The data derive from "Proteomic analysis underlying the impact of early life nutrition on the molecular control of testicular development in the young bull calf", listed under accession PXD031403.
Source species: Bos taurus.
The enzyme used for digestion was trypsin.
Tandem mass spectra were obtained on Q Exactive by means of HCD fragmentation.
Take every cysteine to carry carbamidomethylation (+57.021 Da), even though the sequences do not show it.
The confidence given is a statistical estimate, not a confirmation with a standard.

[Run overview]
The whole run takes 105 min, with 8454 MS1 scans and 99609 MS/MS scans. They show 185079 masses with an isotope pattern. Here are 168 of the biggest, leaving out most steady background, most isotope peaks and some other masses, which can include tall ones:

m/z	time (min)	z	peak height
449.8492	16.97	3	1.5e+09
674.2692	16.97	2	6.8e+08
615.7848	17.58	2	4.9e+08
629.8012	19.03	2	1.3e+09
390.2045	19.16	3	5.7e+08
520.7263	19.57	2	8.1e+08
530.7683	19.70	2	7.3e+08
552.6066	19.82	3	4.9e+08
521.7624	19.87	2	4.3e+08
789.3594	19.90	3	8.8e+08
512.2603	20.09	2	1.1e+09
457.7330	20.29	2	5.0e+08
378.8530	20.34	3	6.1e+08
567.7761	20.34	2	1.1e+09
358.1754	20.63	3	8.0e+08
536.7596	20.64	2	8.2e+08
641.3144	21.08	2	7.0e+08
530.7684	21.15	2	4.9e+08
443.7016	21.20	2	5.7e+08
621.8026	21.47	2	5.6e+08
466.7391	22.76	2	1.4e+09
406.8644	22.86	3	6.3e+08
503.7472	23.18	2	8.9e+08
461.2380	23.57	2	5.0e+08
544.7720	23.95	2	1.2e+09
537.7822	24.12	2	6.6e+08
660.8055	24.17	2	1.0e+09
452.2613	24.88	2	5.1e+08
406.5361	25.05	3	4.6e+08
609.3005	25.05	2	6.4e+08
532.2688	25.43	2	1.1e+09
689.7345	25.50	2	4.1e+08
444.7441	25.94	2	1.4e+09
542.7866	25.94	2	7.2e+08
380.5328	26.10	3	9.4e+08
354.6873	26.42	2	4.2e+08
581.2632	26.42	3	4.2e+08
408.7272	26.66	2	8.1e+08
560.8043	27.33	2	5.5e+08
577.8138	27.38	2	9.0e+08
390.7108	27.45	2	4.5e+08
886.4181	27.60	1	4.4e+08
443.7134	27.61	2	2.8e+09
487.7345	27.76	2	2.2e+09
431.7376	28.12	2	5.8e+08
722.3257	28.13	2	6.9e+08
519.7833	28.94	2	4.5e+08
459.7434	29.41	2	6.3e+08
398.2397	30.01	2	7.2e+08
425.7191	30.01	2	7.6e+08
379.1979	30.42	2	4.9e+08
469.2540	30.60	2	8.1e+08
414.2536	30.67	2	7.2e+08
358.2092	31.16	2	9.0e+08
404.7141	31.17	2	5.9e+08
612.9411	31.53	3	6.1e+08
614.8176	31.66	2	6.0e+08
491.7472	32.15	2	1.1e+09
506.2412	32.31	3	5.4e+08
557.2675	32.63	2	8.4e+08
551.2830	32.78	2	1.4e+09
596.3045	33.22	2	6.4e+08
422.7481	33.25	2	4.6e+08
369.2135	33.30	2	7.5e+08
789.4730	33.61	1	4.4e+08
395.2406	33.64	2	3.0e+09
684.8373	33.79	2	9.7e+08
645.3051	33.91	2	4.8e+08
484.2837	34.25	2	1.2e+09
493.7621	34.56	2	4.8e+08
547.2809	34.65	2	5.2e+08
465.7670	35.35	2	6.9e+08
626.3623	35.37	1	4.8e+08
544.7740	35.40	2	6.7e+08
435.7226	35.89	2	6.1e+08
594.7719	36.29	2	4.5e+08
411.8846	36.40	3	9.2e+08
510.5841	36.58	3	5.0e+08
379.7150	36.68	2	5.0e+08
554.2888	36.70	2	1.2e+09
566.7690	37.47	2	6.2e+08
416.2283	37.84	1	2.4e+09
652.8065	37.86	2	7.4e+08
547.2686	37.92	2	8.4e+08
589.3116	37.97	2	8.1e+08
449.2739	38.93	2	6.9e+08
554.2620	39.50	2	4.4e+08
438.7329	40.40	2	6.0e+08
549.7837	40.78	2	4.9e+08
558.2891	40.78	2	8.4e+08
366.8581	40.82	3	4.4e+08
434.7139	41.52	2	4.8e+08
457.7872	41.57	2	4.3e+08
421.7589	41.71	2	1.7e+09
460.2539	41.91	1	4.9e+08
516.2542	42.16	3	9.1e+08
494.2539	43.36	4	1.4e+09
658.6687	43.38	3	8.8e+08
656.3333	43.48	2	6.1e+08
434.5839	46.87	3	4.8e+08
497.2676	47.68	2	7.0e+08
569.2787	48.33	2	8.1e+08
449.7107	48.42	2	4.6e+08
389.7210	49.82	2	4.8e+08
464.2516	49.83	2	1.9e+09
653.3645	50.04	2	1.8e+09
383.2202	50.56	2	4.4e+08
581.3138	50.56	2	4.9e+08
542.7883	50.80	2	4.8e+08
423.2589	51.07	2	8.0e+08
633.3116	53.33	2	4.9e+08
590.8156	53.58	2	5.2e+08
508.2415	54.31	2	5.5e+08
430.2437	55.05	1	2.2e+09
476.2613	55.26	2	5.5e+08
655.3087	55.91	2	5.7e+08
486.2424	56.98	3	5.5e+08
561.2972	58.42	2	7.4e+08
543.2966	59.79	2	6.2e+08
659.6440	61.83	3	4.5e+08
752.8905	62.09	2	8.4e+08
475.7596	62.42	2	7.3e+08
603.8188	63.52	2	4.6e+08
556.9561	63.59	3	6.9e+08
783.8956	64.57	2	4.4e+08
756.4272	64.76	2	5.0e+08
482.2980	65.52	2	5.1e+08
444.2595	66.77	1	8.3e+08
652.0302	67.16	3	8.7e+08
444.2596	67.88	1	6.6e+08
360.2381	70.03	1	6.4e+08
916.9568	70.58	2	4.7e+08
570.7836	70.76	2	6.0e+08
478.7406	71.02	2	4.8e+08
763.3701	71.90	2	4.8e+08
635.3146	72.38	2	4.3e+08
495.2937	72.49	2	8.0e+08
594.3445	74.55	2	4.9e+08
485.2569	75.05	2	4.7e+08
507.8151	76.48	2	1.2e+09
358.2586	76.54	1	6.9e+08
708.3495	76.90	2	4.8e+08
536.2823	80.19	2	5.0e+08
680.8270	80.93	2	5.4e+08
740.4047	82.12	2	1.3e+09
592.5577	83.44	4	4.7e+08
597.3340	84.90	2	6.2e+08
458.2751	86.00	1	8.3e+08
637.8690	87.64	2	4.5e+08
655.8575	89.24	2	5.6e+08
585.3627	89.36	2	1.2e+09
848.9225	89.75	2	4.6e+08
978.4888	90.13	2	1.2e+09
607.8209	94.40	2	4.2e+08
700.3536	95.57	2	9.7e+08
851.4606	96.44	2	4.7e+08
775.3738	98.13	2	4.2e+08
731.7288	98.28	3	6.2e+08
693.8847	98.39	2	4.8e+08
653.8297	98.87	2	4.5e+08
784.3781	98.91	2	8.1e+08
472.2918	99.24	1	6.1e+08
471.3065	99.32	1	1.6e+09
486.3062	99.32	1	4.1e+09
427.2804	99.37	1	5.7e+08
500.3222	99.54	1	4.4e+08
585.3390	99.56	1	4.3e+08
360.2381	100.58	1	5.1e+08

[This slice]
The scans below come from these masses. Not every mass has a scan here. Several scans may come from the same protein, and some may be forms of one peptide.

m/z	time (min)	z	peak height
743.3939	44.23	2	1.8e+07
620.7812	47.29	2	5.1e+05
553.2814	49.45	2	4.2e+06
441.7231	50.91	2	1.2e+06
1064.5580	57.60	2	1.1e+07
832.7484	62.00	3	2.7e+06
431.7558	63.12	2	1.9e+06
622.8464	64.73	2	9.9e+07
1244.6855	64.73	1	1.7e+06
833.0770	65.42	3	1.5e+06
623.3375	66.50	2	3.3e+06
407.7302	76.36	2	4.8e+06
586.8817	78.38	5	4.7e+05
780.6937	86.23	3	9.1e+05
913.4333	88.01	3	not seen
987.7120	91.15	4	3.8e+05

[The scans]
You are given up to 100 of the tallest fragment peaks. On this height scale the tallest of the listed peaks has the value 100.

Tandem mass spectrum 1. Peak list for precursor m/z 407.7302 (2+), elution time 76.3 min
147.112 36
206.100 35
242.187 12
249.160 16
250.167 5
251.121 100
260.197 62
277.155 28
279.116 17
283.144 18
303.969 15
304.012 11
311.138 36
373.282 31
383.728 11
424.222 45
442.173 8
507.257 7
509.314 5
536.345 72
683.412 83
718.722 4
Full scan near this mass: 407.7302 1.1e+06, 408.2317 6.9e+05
Match: no peptide assigned

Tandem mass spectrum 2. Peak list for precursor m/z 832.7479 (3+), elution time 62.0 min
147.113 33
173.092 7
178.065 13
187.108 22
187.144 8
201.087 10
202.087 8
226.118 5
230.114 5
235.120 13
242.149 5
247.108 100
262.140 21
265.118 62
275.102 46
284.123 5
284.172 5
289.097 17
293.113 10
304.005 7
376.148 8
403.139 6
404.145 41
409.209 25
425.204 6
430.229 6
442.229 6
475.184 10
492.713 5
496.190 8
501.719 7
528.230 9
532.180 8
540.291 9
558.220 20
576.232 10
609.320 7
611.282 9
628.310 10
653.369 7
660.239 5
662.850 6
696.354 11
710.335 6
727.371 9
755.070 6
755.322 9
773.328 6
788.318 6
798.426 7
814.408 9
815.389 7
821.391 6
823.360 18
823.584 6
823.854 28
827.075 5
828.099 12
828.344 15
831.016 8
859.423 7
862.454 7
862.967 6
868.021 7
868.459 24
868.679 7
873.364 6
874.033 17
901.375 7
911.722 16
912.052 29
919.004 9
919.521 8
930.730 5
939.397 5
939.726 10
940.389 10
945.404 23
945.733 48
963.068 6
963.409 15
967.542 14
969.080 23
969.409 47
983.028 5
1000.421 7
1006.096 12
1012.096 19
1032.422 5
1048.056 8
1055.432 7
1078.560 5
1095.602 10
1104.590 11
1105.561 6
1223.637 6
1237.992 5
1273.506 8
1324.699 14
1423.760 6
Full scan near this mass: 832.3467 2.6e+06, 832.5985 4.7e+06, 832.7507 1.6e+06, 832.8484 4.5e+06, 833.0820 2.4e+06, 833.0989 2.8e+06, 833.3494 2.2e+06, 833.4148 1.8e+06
Match: CQNEQLQTAVTQQVSQIQQHK (99%)
Source protein: General vesicular transport factor p115 (USO1, P41541)
What each peak is: {"147.113": "y1", "284.172": "y2", "540.291": "y4", "653.369": "y5", "868.459": "y7", "967.542": "y8", "1095.602": "y9", "1223.637": "y10", "1324.699": "y11", "662.850": "y11^2", "1423.760": "y12", "798.426": "y14^2", "862.454": "y15^2", "919.004": "y16^2", "983.028": "y17^2", "1104.590": "y19^2", "289.097": "b2", "403.139": "b3", "532.180": "b4", "660.239": "b5", "773.328": "b6", "901.375": "b7", "1078.560": "y9-NH3", "755.322": "b6-H2O", "827.075": "p-NH3^3"}

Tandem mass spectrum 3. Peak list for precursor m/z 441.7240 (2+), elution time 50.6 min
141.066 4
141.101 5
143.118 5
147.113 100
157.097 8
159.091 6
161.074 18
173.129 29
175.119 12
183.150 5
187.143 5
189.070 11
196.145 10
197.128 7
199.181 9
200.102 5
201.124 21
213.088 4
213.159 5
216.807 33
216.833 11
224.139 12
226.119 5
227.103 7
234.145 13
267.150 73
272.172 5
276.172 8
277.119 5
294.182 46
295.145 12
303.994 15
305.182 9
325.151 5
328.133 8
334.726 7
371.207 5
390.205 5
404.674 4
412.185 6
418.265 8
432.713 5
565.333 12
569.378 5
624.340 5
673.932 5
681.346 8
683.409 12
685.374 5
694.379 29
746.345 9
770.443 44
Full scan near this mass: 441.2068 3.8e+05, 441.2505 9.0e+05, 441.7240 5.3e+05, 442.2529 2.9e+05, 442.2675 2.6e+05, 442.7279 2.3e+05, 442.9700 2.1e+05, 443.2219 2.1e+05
Match: GMEFLASK (99%)
Source protein: Platelet-derived growth factor receptor beta (PDGFRB, F1N759)
What each peak is: {"147.113": "y1", "234.145": "y2", "305.182": "y3", "418.265": "y4", "565.333": "y5", "694.379": "y6", "189.070": "b2", "201.124": "y4-NH3^2", "161.074": "a2", "390.205": "int. EFL"}

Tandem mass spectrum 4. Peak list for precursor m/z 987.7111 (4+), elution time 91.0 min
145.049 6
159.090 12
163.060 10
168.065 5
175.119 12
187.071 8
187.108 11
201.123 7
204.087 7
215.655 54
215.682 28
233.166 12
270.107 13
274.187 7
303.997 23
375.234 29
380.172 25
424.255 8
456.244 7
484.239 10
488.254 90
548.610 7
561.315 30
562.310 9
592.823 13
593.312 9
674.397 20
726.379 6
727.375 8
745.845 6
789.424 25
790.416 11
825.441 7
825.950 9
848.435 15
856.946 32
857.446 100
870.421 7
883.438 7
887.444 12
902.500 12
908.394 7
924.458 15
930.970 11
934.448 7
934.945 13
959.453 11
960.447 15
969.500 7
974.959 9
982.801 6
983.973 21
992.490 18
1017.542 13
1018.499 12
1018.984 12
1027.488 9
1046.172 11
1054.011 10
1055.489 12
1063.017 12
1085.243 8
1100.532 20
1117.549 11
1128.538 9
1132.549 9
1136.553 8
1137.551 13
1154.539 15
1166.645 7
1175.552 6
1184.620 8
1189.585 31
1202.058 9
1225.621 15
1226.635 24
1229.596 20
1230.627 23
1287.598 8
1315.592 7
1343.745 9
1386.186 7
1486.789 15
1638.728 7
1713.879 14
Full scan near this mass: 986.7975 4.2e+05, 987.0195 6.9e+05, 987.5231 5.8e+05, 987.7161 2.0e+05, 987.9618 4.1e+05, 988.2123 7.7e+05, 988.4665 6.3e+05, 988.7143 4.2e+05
Match: NLHTHHFPSPLTNNQEVSAFGEDGEGDDLDLWTVR (99%)
Source protein: Stromal cell-derived factor 2-like protein 1 (SDF2L1, Q3T083)
What each peak is: {"175.119": "y1", "274.187": "y2", "375.234": "y3", "561.315": "y4", "674.397": "y5", "789.424": "y6", "902.500": "y7", "1017.542": "y8", "1132.549": "y9", "1189.585": "y10", "745.845": "y13^2", "887.444": "b7", "934.448": "b16^2", "983.973": "b17^2", "1027.488": "b18^2", "1063.017": "b19^2", "1136.553": "b20^2", "1229.596": "b22^2", "1315.592": "b24^2", "484.239": "b8-NH3^2", "974.959": "b17-H2O^2", "1018.499": "b18-H2O^2", "1018.984": "b18-NH3^2", "1054.011": "b19-H2O^2", "159.090": "W immonium", "934.945": "b16^2 M+1"}

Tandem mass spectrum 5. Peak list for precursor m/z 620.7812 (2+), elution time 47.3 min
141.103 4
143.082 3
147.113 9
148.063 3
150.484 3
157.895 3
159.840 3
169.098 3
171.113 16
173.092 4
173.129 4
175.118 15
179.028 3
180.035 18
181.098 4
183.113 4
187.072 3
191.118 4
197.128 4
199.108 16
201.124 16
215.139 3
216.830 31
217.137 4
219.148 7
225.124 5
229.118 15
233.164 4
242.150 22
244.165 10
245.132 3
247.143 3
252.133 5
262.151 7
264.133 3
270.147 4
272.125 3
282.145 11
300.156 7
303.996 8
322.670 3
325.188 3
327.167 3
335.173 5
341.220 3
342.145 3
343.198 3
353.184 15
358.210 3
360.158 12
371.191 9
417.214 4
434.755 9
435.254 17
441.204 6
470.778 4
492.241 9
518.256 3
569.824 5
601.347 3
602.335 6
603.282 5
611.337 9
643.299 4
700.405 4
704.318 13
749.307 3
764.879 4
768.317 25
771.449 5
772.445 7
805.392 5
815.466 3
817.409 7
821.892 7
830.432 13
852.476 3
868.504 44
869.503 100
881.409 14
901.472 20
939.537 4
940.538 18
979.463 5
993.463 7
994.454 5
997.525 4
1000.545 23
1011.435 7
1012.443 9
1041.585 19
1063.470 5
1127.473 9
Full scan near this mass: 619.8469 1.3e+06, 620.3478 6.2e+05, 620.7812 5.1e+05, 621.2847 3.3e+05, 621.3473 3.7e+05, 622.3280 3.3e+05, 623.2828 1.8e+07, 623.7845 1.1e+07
Match: LDMLM(+15.99)ETESR (99%)
Source protein: Lysosomal alpha-glucosidase (GAA, Q9MYM4)
What each peak is: {"175.118": "y1", "262.151": "y2", "492.241": "y4", "768.317": "y6", "881.409": "y7", "441.204": "y7^2", "1012.443": "y8", "1127.473": "y9", "229.118": "b2", "360.158": "b3", "704.318": "y6-CH4SO", "817.409": "y7-CH4SO", "1063.470": "y9-CH4SO", "342.145": "b3-H2O", "201.124": "a2"}
Probably mixed in: TPTAPAVNLAGAR, charge 2, m/z 619.85; its peaks: b2 199.108, b3 300.156, b4 371.191, y7 700.405, y8 771.449, y9 868.504, y10 939.537

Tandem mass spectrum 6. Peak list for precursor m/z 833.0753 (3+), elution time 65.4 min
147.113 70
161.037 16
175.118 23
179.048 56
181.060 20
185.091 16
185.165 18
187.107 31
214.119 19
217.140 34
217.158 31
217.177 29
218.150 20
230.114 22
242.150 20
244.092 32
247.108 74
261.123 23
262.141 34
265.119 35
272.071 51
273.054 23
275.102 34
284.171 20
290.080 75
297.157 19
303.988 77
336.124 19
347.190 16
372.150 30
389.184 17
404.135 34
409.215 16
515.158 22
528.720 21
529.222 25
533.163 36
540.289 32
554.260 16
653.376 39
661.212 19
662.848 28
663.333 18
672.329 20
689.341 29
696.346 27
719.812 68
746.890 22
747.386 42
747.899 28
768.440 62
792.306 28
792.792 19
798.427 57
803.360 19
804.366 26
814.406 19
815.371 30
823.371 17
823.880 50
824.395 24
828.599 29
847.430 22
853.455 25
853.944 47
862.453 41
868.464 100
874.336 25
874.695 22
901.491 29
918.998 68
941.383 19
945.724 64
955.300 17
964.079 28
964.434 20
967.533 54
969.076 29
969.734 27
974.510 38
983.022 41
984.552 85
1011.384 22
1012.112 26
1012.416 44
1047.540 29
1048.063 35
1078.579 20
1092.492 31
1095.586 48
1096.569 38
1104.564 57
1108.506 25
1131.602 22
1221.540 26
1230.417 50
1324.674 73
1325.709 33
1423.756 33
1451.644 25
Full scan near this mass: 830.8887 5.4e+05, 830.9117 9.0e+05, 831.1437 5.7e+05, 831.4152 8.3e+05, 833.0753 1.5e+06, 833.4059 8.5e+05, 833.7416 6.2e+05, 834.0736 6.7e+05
Against scan 2, this peptide measures about 0.98 Da heavier. Shared peaks include scan 2's y9, y11, y11^2, y12, y14^2, y15^2, y16^2 and y17^2. Shifted by that mass: scan 2's b2 to 290.080, b4 to 533.163, b5 to 661.212.
Match: CQ(+0.98)NEQLQTAVTQQVSQIQQHK (99%)
Source protein: General vesicular transport factor p115 (USO1, P41541)
What each peak is: {"147.113": "y1", "284.171": "y2", "540.289": "y4", "653.376": "y5", "868.464": "y7", "967.533": "y8", "1095.586": "y9", "1324.674": "y11", "662.848": "y11^2", "1423.756": "y12", "747.899": "y13^2", "798.427": "y14^2", "862.453": "y15^2", "918.998": "y16^2", "983.022": "y17^2", "1047.540": "y18^2", "1104.564": "y19^2", "290.080": "b2", "533.163": "b4", "661.212": "b5", "853.455": "y15-H2O^2", "853.944": "y15-NH3^2", "974.510": "y17-NH3^2", "272.071": "b2-H2O", "273.054": "b2-NH3", "515.158": "b4-H2O", "372.150": "int. NEQ"}

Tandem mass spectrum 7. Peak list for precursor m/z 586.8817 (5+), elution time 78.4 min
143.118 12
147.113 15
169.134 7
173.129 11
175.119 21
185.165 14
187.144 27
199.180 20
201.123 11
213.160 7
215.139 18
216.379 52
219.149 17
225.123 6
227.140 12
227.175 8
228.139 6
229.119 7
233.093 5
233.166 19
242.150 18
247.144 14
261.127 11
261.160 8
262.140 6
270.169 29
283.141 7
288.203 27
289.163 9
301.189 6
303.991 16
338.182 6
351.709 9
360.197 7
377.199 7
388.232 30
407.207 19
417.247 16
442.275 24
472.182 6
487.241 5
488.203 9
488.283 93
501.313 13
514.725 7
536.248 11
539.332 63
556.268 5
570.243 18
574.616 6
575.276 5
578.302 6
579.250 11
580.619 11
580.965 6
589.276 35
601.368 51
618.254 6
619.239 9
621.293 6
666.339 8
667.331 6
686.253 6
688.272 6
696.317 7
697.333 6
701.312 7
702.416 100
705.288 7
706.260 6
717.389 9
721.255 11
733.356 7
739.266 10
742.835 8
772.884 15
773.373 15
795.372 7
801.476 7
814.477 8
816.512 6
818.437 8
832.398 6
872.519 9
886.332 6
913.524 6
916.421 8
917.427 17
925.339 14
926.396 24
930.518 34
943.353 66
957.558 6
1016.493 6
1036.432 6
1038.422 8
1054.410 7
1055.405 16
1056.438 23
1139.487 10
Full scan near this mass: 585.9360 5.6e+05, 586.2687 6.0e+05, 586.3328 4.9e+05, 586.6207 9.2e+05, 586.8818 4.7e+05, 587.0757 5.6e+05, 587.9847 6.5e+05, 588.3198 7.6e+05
Match: no reliable match
Several fragments fit a peptide of similar m/z: EANHDGDFGITLAELR, charge 3, m/z 586.62; its peaks: y1 175.119, y2 288.203, y3 417.247, y4 488.283, y5 601.368, y6 702.416, b7 739.266, y8 872.519, b8 886.332, b9 943.353, b10 1056.438

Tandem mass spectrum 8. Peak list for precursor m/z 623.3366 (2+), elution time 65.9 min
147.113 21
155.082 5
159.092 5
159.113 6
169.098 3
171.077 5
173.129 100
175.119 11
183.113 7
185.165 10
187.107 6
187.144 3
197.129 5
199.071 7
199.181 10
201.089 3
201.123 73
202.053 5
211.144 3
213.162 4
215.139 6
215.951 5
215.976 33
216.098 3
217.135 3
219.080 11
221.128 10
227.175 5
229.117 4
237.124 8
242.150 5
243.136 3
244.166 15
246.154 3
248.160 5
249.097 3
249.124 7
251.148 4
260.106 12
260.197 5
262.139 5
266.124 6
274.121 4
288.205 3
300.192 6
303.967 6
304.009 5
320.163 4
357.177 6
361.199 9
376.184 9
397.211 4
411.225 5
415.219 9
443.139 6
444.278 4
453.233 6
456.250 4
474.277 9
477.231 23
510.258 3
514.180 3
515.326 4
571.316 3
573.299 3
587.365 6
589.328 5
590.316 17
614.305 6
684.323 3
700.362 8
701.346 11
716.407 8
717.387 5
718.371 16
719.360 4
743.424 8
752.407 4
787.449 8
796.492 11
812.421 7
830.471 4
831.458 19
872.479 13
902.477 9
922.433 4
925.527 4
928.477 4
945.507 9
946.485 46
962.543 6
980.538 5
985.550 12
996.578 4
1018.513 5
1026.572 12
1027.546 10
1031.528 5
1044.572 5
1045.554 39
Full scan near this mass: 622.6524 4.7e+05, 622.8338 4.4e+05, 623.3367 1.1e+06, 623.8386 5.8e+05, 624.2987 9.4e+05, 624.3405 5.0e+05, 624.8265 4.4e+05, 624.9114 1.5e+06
Match: SLVDLQLTNN(+0.98)K (98%)
Source protein: Lumican (LUM, Q05443)
What each peak is: {"147.113": "y1", "262.139": "y2", "376.184": "y3", "477.231": "y4", "590.316": "y5", "718.371": "y6", "831.458": "y7", "946.485": "y8", "1045.554": "y9", "201.123": "b2", "300.192": "b3", "415.219": "b4", "700.362": "y6-H2O", "701.346": "y6-NH3", "928.477": "y8-H2O", "1027.546": "y9-H2O", "183.113": "b2-H2O", "397.211": "b4-H2O", "173.129": "a2", "185.165": "int. LV-CO", "187.144": "int. LT-CO", "197.129": "int. LT-H2O", "213.162": "int. LV", "215.139": "int. LT", "216.098": "int. TN", "229.117": "int. DL", "242.150": "int. LQ", "357.177": "int. DLQ"}

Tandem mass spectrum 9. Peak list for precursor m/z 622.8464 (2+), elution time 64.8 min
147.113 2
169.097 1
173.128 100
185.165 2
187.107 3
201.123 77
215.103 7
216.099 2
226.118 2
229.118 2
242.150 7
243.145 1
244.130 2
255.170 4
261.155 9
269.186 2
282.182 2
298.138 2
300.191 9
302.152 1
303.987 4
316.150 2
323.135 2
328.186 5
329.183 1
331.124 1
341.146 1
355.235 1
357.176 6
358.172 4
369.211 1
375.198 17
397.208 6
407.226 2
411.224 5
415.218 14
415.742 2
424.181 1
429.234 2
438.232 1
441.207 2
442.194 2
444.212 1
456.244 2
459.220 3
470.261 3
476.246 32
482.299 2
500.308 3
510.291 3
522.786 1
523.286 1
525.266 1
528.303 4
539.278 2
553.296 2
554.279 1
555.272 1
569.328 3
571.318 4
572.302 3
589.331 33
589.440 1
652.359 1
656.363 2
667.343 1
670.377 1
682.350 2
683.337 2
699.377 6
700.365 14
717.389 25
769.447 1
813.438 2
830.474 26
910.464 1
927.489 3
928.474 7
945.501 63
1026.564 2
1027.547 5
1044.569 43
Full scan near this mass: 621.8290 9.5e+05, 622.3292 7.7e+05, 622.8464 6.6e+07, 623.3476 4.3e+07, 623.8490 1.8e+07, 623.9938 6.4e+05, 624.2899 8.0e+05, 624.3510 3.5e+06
Against scan 8, the neutral mass is about 0.98 Da lighter. Recurring here: that scan's b2, b3, b4 and y1. Shifted by that mass: that scan's y2 to 261.155, y3 to 375.198, y4 to 476.246, y5 to 589.331, y6 to 717.389.
Match: SLVDLQLTNNK (99%)
Source protein: Lumican (LUM, Q05443)
What each peak is: {"147.113": "y1", "261.155": "y2", "375.198": "y3", "476.246": "y4", "589.331": "y5", "717.389": "y6", "830.474": "y7", "415.742": "y7^2", "945.501": "y8", "1044.569": "y9", "522.786": "y9^2", "201.123": "b2", "300.191": "b3", "415.218": "b4", "528.303": "b5", "656.363": "b6", "769.447": "b7", "243.145": "y2-H2O", "244.130": "y2-NH3", "358.172": "y3-NH3", "459.220": "y4-NH3", "571.318": "y5-H2O", "572.302": "y5-NH3", "699.377": "y6-H2O", "700.365": "y6-NH3", "407.226": "y7-NH3^2", "927.489": "y8-H2O", "928.474": "y8-NH3", "1026.564": "y9-H2O", "1027.547": "y9-NH3", "282.182": "b3-H2O", "397.208": "b4-H2O", "510.291": "b5-H2O", "173.128": "a2", "500.308": "a5", "187.107": "int. VD-CO", "215.103": "int. VD", "216.099": "int. TN", "229.118": "int. DL", "242.150": "int. LQ", "328.186": "int. LVD", "329.183": "int. LTN", "355.235": "int. LQL", "357.176": "int. DLQ", "456.244": "int. VDLQ", "470.261": "int. DLQL", "523.286": "y9^2 M+1"}

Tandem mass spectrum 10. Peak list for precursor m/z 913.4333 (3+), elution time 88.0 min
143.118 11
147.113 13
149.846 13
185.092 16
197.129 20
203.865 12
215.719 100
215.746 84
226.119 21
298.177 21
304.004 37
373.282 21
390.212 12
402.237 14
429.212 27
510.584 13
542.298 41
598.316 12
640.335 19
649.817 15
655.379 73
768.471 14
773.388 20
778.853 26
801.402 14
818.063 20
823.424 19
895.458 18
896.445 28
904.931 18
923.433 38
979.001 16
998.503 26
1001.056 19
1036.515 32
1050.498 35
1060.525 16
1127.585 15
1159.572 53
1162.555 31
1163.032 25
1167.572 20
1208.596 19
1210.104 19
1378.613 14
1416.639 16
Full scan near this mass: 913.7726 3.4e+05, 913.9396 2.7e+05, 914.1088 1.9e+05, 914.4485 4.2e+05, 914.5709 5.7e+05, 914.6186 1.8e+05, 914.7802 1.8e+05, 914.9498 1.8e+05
Match: ASQKPQPNFPSPEYMIFDHEFTK (90%)
Source protein: General vesicular transport factor p115 (USO1, P41541)
What each peak is: {"147.113": "y1", "923.433": "y7", "1036.515": "y8", "1167.572": "y9", "778.853": "y12^2", "1162.555": "y19^2", "818.063": "y20^3", "640.335": "b6", "998.503": "b9"}

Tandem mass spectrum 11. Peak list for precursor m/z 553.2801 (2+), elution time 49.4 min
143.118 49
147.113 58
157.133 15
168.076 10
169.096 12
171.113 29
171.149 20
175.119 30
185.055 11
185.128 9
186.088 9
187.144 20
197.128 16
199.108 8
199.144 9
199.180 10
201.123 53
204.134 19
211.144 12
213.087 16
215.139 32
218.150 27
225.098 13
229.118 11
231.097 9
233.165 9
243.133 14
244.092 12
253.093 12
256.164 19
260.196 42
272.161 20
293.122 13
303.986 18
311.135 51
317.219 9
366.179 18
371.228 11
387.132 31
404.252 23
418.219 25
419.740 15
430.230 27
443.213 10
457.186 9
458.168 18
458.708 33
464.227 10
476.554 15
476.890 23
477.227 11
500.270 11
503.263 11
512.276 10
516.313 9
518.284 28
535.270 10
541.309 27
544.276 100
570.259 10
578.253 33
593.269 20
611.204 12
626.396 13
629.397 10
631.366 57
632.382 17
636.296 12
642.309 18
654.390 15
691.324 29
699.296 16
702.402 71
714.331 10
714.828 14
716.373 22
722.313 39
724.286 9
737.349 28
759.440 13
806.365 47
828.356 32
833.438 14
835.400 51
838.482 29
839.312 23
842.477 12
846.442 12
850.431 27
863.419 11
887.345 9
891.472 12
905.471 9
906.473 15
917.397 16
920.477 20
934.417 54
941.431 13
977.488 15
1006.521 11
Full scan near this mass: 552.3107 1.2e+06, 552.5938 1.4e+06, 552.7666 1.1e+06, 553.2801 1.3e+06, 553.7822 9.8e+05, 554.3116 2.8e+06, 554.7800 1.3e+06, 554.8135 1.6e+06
Match: QGSMALEELK (99%)
Source protein: SPN protein (SPN, F6RKW3)
What each peak is: {"147.113": "y1", "260.196": "y2", "518.284": "y4", "631.366": "y5", "702.402": "y6", "833.438": "y7", "920.477": "y8", "977.488": "y9", "186.088": "b2", "371.228": "y3-H2O", "500.270": "y4-H2O", "168.076": "b2-H2O", "387.132": "b4-NH3", "457.186": "b5-H2O", "458.168": "b5-NH3", "570.259": "b6-H2O", "828.356": "b8-H2O", "941.431": "b9-H2O", "544.276": "p-H2O^2", "443.213": "int. ALEE"}
Probably mixed in: VGVLTASMEAK, charge 2, m/z 553.30; its peaks: y2 218.150, b3 256.164, y7 737.349, y8 850.431, y10 1006.521

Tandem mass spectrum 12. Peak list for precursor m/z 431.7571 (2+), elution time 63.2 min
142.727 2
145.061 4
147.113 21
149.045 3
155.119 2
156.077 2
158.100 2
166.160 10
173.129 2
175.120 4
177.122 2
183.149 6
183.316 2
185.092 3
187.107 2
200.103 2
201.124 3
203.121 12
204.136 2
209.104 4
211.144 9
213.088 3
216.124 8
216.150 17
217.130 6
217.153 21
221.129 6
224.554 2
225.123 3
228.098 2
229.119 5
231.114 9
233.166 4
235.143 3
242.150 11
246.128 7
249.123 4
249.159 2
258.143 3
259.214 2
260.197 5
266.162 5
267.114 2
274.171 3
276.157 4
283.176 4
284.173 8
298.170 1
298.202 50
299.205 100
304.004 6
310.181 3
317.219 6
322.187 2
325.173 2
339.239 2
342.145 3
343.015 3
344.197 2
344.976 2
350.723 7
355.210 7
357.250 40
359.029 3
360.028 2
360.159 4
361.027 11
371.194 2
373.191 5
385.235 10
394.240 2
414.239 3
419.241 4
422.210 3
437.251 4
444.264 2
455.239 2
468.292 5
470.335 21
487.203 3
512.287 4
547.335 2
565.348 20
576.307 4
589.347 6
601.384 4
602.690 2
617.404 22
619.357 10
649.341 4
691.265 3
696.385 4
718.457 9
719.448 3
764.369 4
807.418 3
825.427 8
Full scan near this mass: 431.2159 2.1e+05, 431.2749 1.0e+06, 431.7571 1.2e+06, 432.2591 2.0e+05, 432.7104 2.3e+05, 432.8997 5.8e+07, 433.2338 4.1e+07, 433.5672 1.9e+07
Match: GSTFLPLK (90%)
Source protein: Platelet-derived growth factor receptor beta (PDGFRB, F1N759)
What each peak is: {"147.113": "y1", "260.197": "y2", "357.250": "y3", "470.335": "y4", "617.404": "y5", "718.457": "y6", "145.061": "b2", "339.239": "y3-H2O", "350.723": "y6-H2O^2", "394.240": "y7-H2O^2", "228.098": "b3-H2O"}

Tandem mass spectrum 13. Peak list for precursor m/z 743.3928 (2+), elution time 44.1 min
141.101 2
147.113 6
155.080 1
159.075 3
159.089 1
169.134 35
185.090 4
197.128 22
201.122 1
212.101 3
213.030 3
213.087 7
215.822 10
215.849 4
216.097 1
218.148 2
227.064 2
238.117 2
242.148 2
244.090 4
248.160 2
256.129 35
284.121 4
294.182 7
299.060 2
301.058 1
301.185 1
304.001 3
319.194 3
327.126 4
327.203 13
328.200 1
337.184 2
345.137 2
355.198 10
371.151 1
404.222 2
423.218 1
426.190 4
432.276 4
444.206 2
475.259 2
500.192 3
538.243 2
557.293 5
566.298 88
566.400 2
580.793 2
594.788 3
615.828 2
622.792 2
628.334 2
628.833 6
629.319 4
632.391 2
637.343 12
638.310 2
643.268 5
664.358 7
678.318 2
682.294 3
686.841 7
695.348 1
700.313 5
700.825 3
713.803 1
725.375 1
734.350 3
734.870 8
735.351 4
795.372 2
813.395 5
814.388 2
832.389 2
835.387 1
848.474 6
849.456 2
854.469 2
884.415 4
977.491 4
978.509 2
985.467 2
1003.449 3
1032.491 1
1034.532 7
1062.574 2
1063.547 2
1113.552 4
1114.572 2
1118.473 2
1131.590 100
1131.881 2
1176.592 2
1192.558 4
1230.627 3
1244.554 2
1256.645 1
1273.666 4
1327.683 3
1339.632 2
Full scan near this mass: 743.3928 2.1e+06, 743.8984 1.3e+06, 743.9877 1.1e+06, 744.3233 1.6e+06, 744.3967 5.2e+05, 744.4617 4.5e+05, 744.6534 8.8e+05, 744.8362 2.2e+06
Match: SAPVPGESETVIATK (99%)
Source protein: General vesicular transport factor p115 (USO1, P41541)
What each peak is: {"147.113": "y1", "248.160": "y2", "319.194": "y3", "432.276": "y4", "632.391": "y6", "848.474": "y8", "1034.532": "y10", "1131.590": "y11", "566.298": "y11^2", "615.828": "y12^2", "664.358": "y13^2", "159.075": "b2", "256.129": "b3", "355.198": "b4", "638.310": "b7", "301.185": "y3-H2O", "1114.572": "y11-NH3", "557.293": "y11-H2O^2", "238.117": "b3-H2O", "337.184": "b4-H2O", "327.203": "a4", "734.870": "p-NH3^2", "155.080": "int. PG", "169.134": "int. PV-CO", "197.128": "int. PV", "201.122": "int. TV", "294.182": "int. PVP"}

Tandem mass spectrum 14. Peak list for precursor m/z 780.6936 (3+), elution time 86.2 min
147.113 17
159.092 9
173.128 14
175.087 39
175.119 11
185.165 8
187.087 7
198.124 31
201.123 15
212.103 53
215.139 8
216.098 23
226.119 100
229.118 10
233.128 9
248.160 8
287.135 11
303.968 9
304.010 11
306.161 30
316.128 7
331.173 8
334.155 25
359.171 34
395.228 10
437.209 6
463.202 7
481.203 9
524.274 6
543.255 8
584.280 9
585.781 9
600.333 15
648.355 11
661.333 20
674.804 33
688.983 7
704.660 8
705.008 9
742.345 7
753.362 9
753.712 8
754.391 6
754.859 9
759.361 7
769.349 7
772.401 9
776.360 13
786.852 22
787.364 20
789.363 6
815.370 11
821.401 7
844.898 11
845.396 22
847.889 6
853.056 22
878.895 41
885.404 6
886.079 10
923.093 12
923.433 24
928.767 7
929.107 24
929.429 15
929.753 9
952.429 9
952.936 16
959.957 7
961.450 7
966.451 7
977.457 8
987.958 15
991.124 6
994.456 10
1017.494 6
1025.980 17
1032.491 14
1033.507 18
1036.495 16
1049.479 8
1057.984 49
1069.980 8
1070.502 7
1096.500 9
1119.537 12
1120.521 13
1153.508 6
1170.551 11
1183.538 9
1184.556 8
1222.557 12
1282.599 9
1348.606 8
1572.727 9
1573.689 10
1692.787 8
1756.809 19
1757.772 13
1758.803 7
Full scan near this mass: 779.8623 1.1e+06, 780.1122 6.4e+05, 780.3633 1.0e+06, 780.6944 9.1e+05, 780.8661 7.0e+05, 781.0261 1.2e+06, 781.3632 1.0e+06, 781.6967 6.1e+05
Compared with scan 10, this peptide measures about 398.22 Da lighter. Recurring here: that scan's y1, y7 and y8.
Match: PQPNFPSPEYM(+15.99)IFDHEFTK (98%)
Source protein: General vesicular transport factor p115 (USO1, P41541)
What each peak is: {"147.113": "y1", "248.160": "y2", "395.228": "y3", "524.274": "y4", "661.333": "y5", "331.173": "y5^2", "776.360": "y6", "923.433": "y7", "1036.495": "y8", "1183.538": "y9", "1572.727": "y12", "786.852": "y12^2", "1756.809": "y14", "878.895": "y14^2", "952.429": "y15^2", "1057.984": "y17^2", "226.119": "b2", "437.209": "b4", "584.280": "b5", "994.456": "b9", "754.859": "y12-CH4SO^2", "1692.787": "y14-CH4SO", "1025.980": "y17-CH4SO^2", "1049.479": "y17-NH3^2", "198.124": "a2", "759.361": "p-CH4SO^3", "359.171": "int. PNF", "543.255": "int. PNFPS", "952.936": "y15^2 M+1"}

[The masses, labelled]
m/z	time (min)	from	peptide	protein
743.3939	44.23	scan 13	SAPVPGESETVIATK	USO1
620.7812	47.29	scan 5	LDMLM(+15.99)ETESR	GAA
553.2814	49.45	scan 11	QGSMALEELK	SPN
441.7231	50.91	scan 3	GMEFLASK	PDGFRB
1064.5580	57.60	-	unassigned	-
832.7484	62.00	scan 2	CQNEQLQTAVTQQVSQIQQHK	USO1
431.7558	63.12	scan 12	GSTFLPLK	PDGFRB
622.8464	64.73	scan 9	SLVDLQLTNNK	LUM
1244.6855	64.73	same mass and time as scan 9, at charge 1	SLVDLQLTNNK	LUM
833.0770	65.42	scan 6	CQ(+0.98)NEQLQTAVTQQVSQIQQHK	USO1
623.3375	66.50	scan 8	SLVDLQLTNN(+0.98)K	LUM
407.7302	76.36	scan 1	unassigned	-
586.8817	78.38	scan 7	unassigned	-
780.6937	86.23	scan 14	PQPNFPSPEYM(+15.99)IFDHEFTK	USO1
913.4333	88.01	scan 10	ASQKPQPNFPSPEYMIFDHEFTK	USO1
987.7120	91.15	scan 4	NLHTHHFPSPLTNNQEVSAFGEDGEGDDLDLWTVR	SDF2L1

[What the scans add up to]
- Scans 2, 6, 10, 13 and 14: 4 peptides of General vesicular transport factor p115 (USO1, P41541). These scans cover residues 593-615, 678-698 and 827-841 of its 961 residues.
- Scans 3 and 12: 2 peptides of Platelet-derived growth factor receptor beta (PDGFRB, F1N759). These scans cover residues 826-833 and 874-881 of its 1117 residues.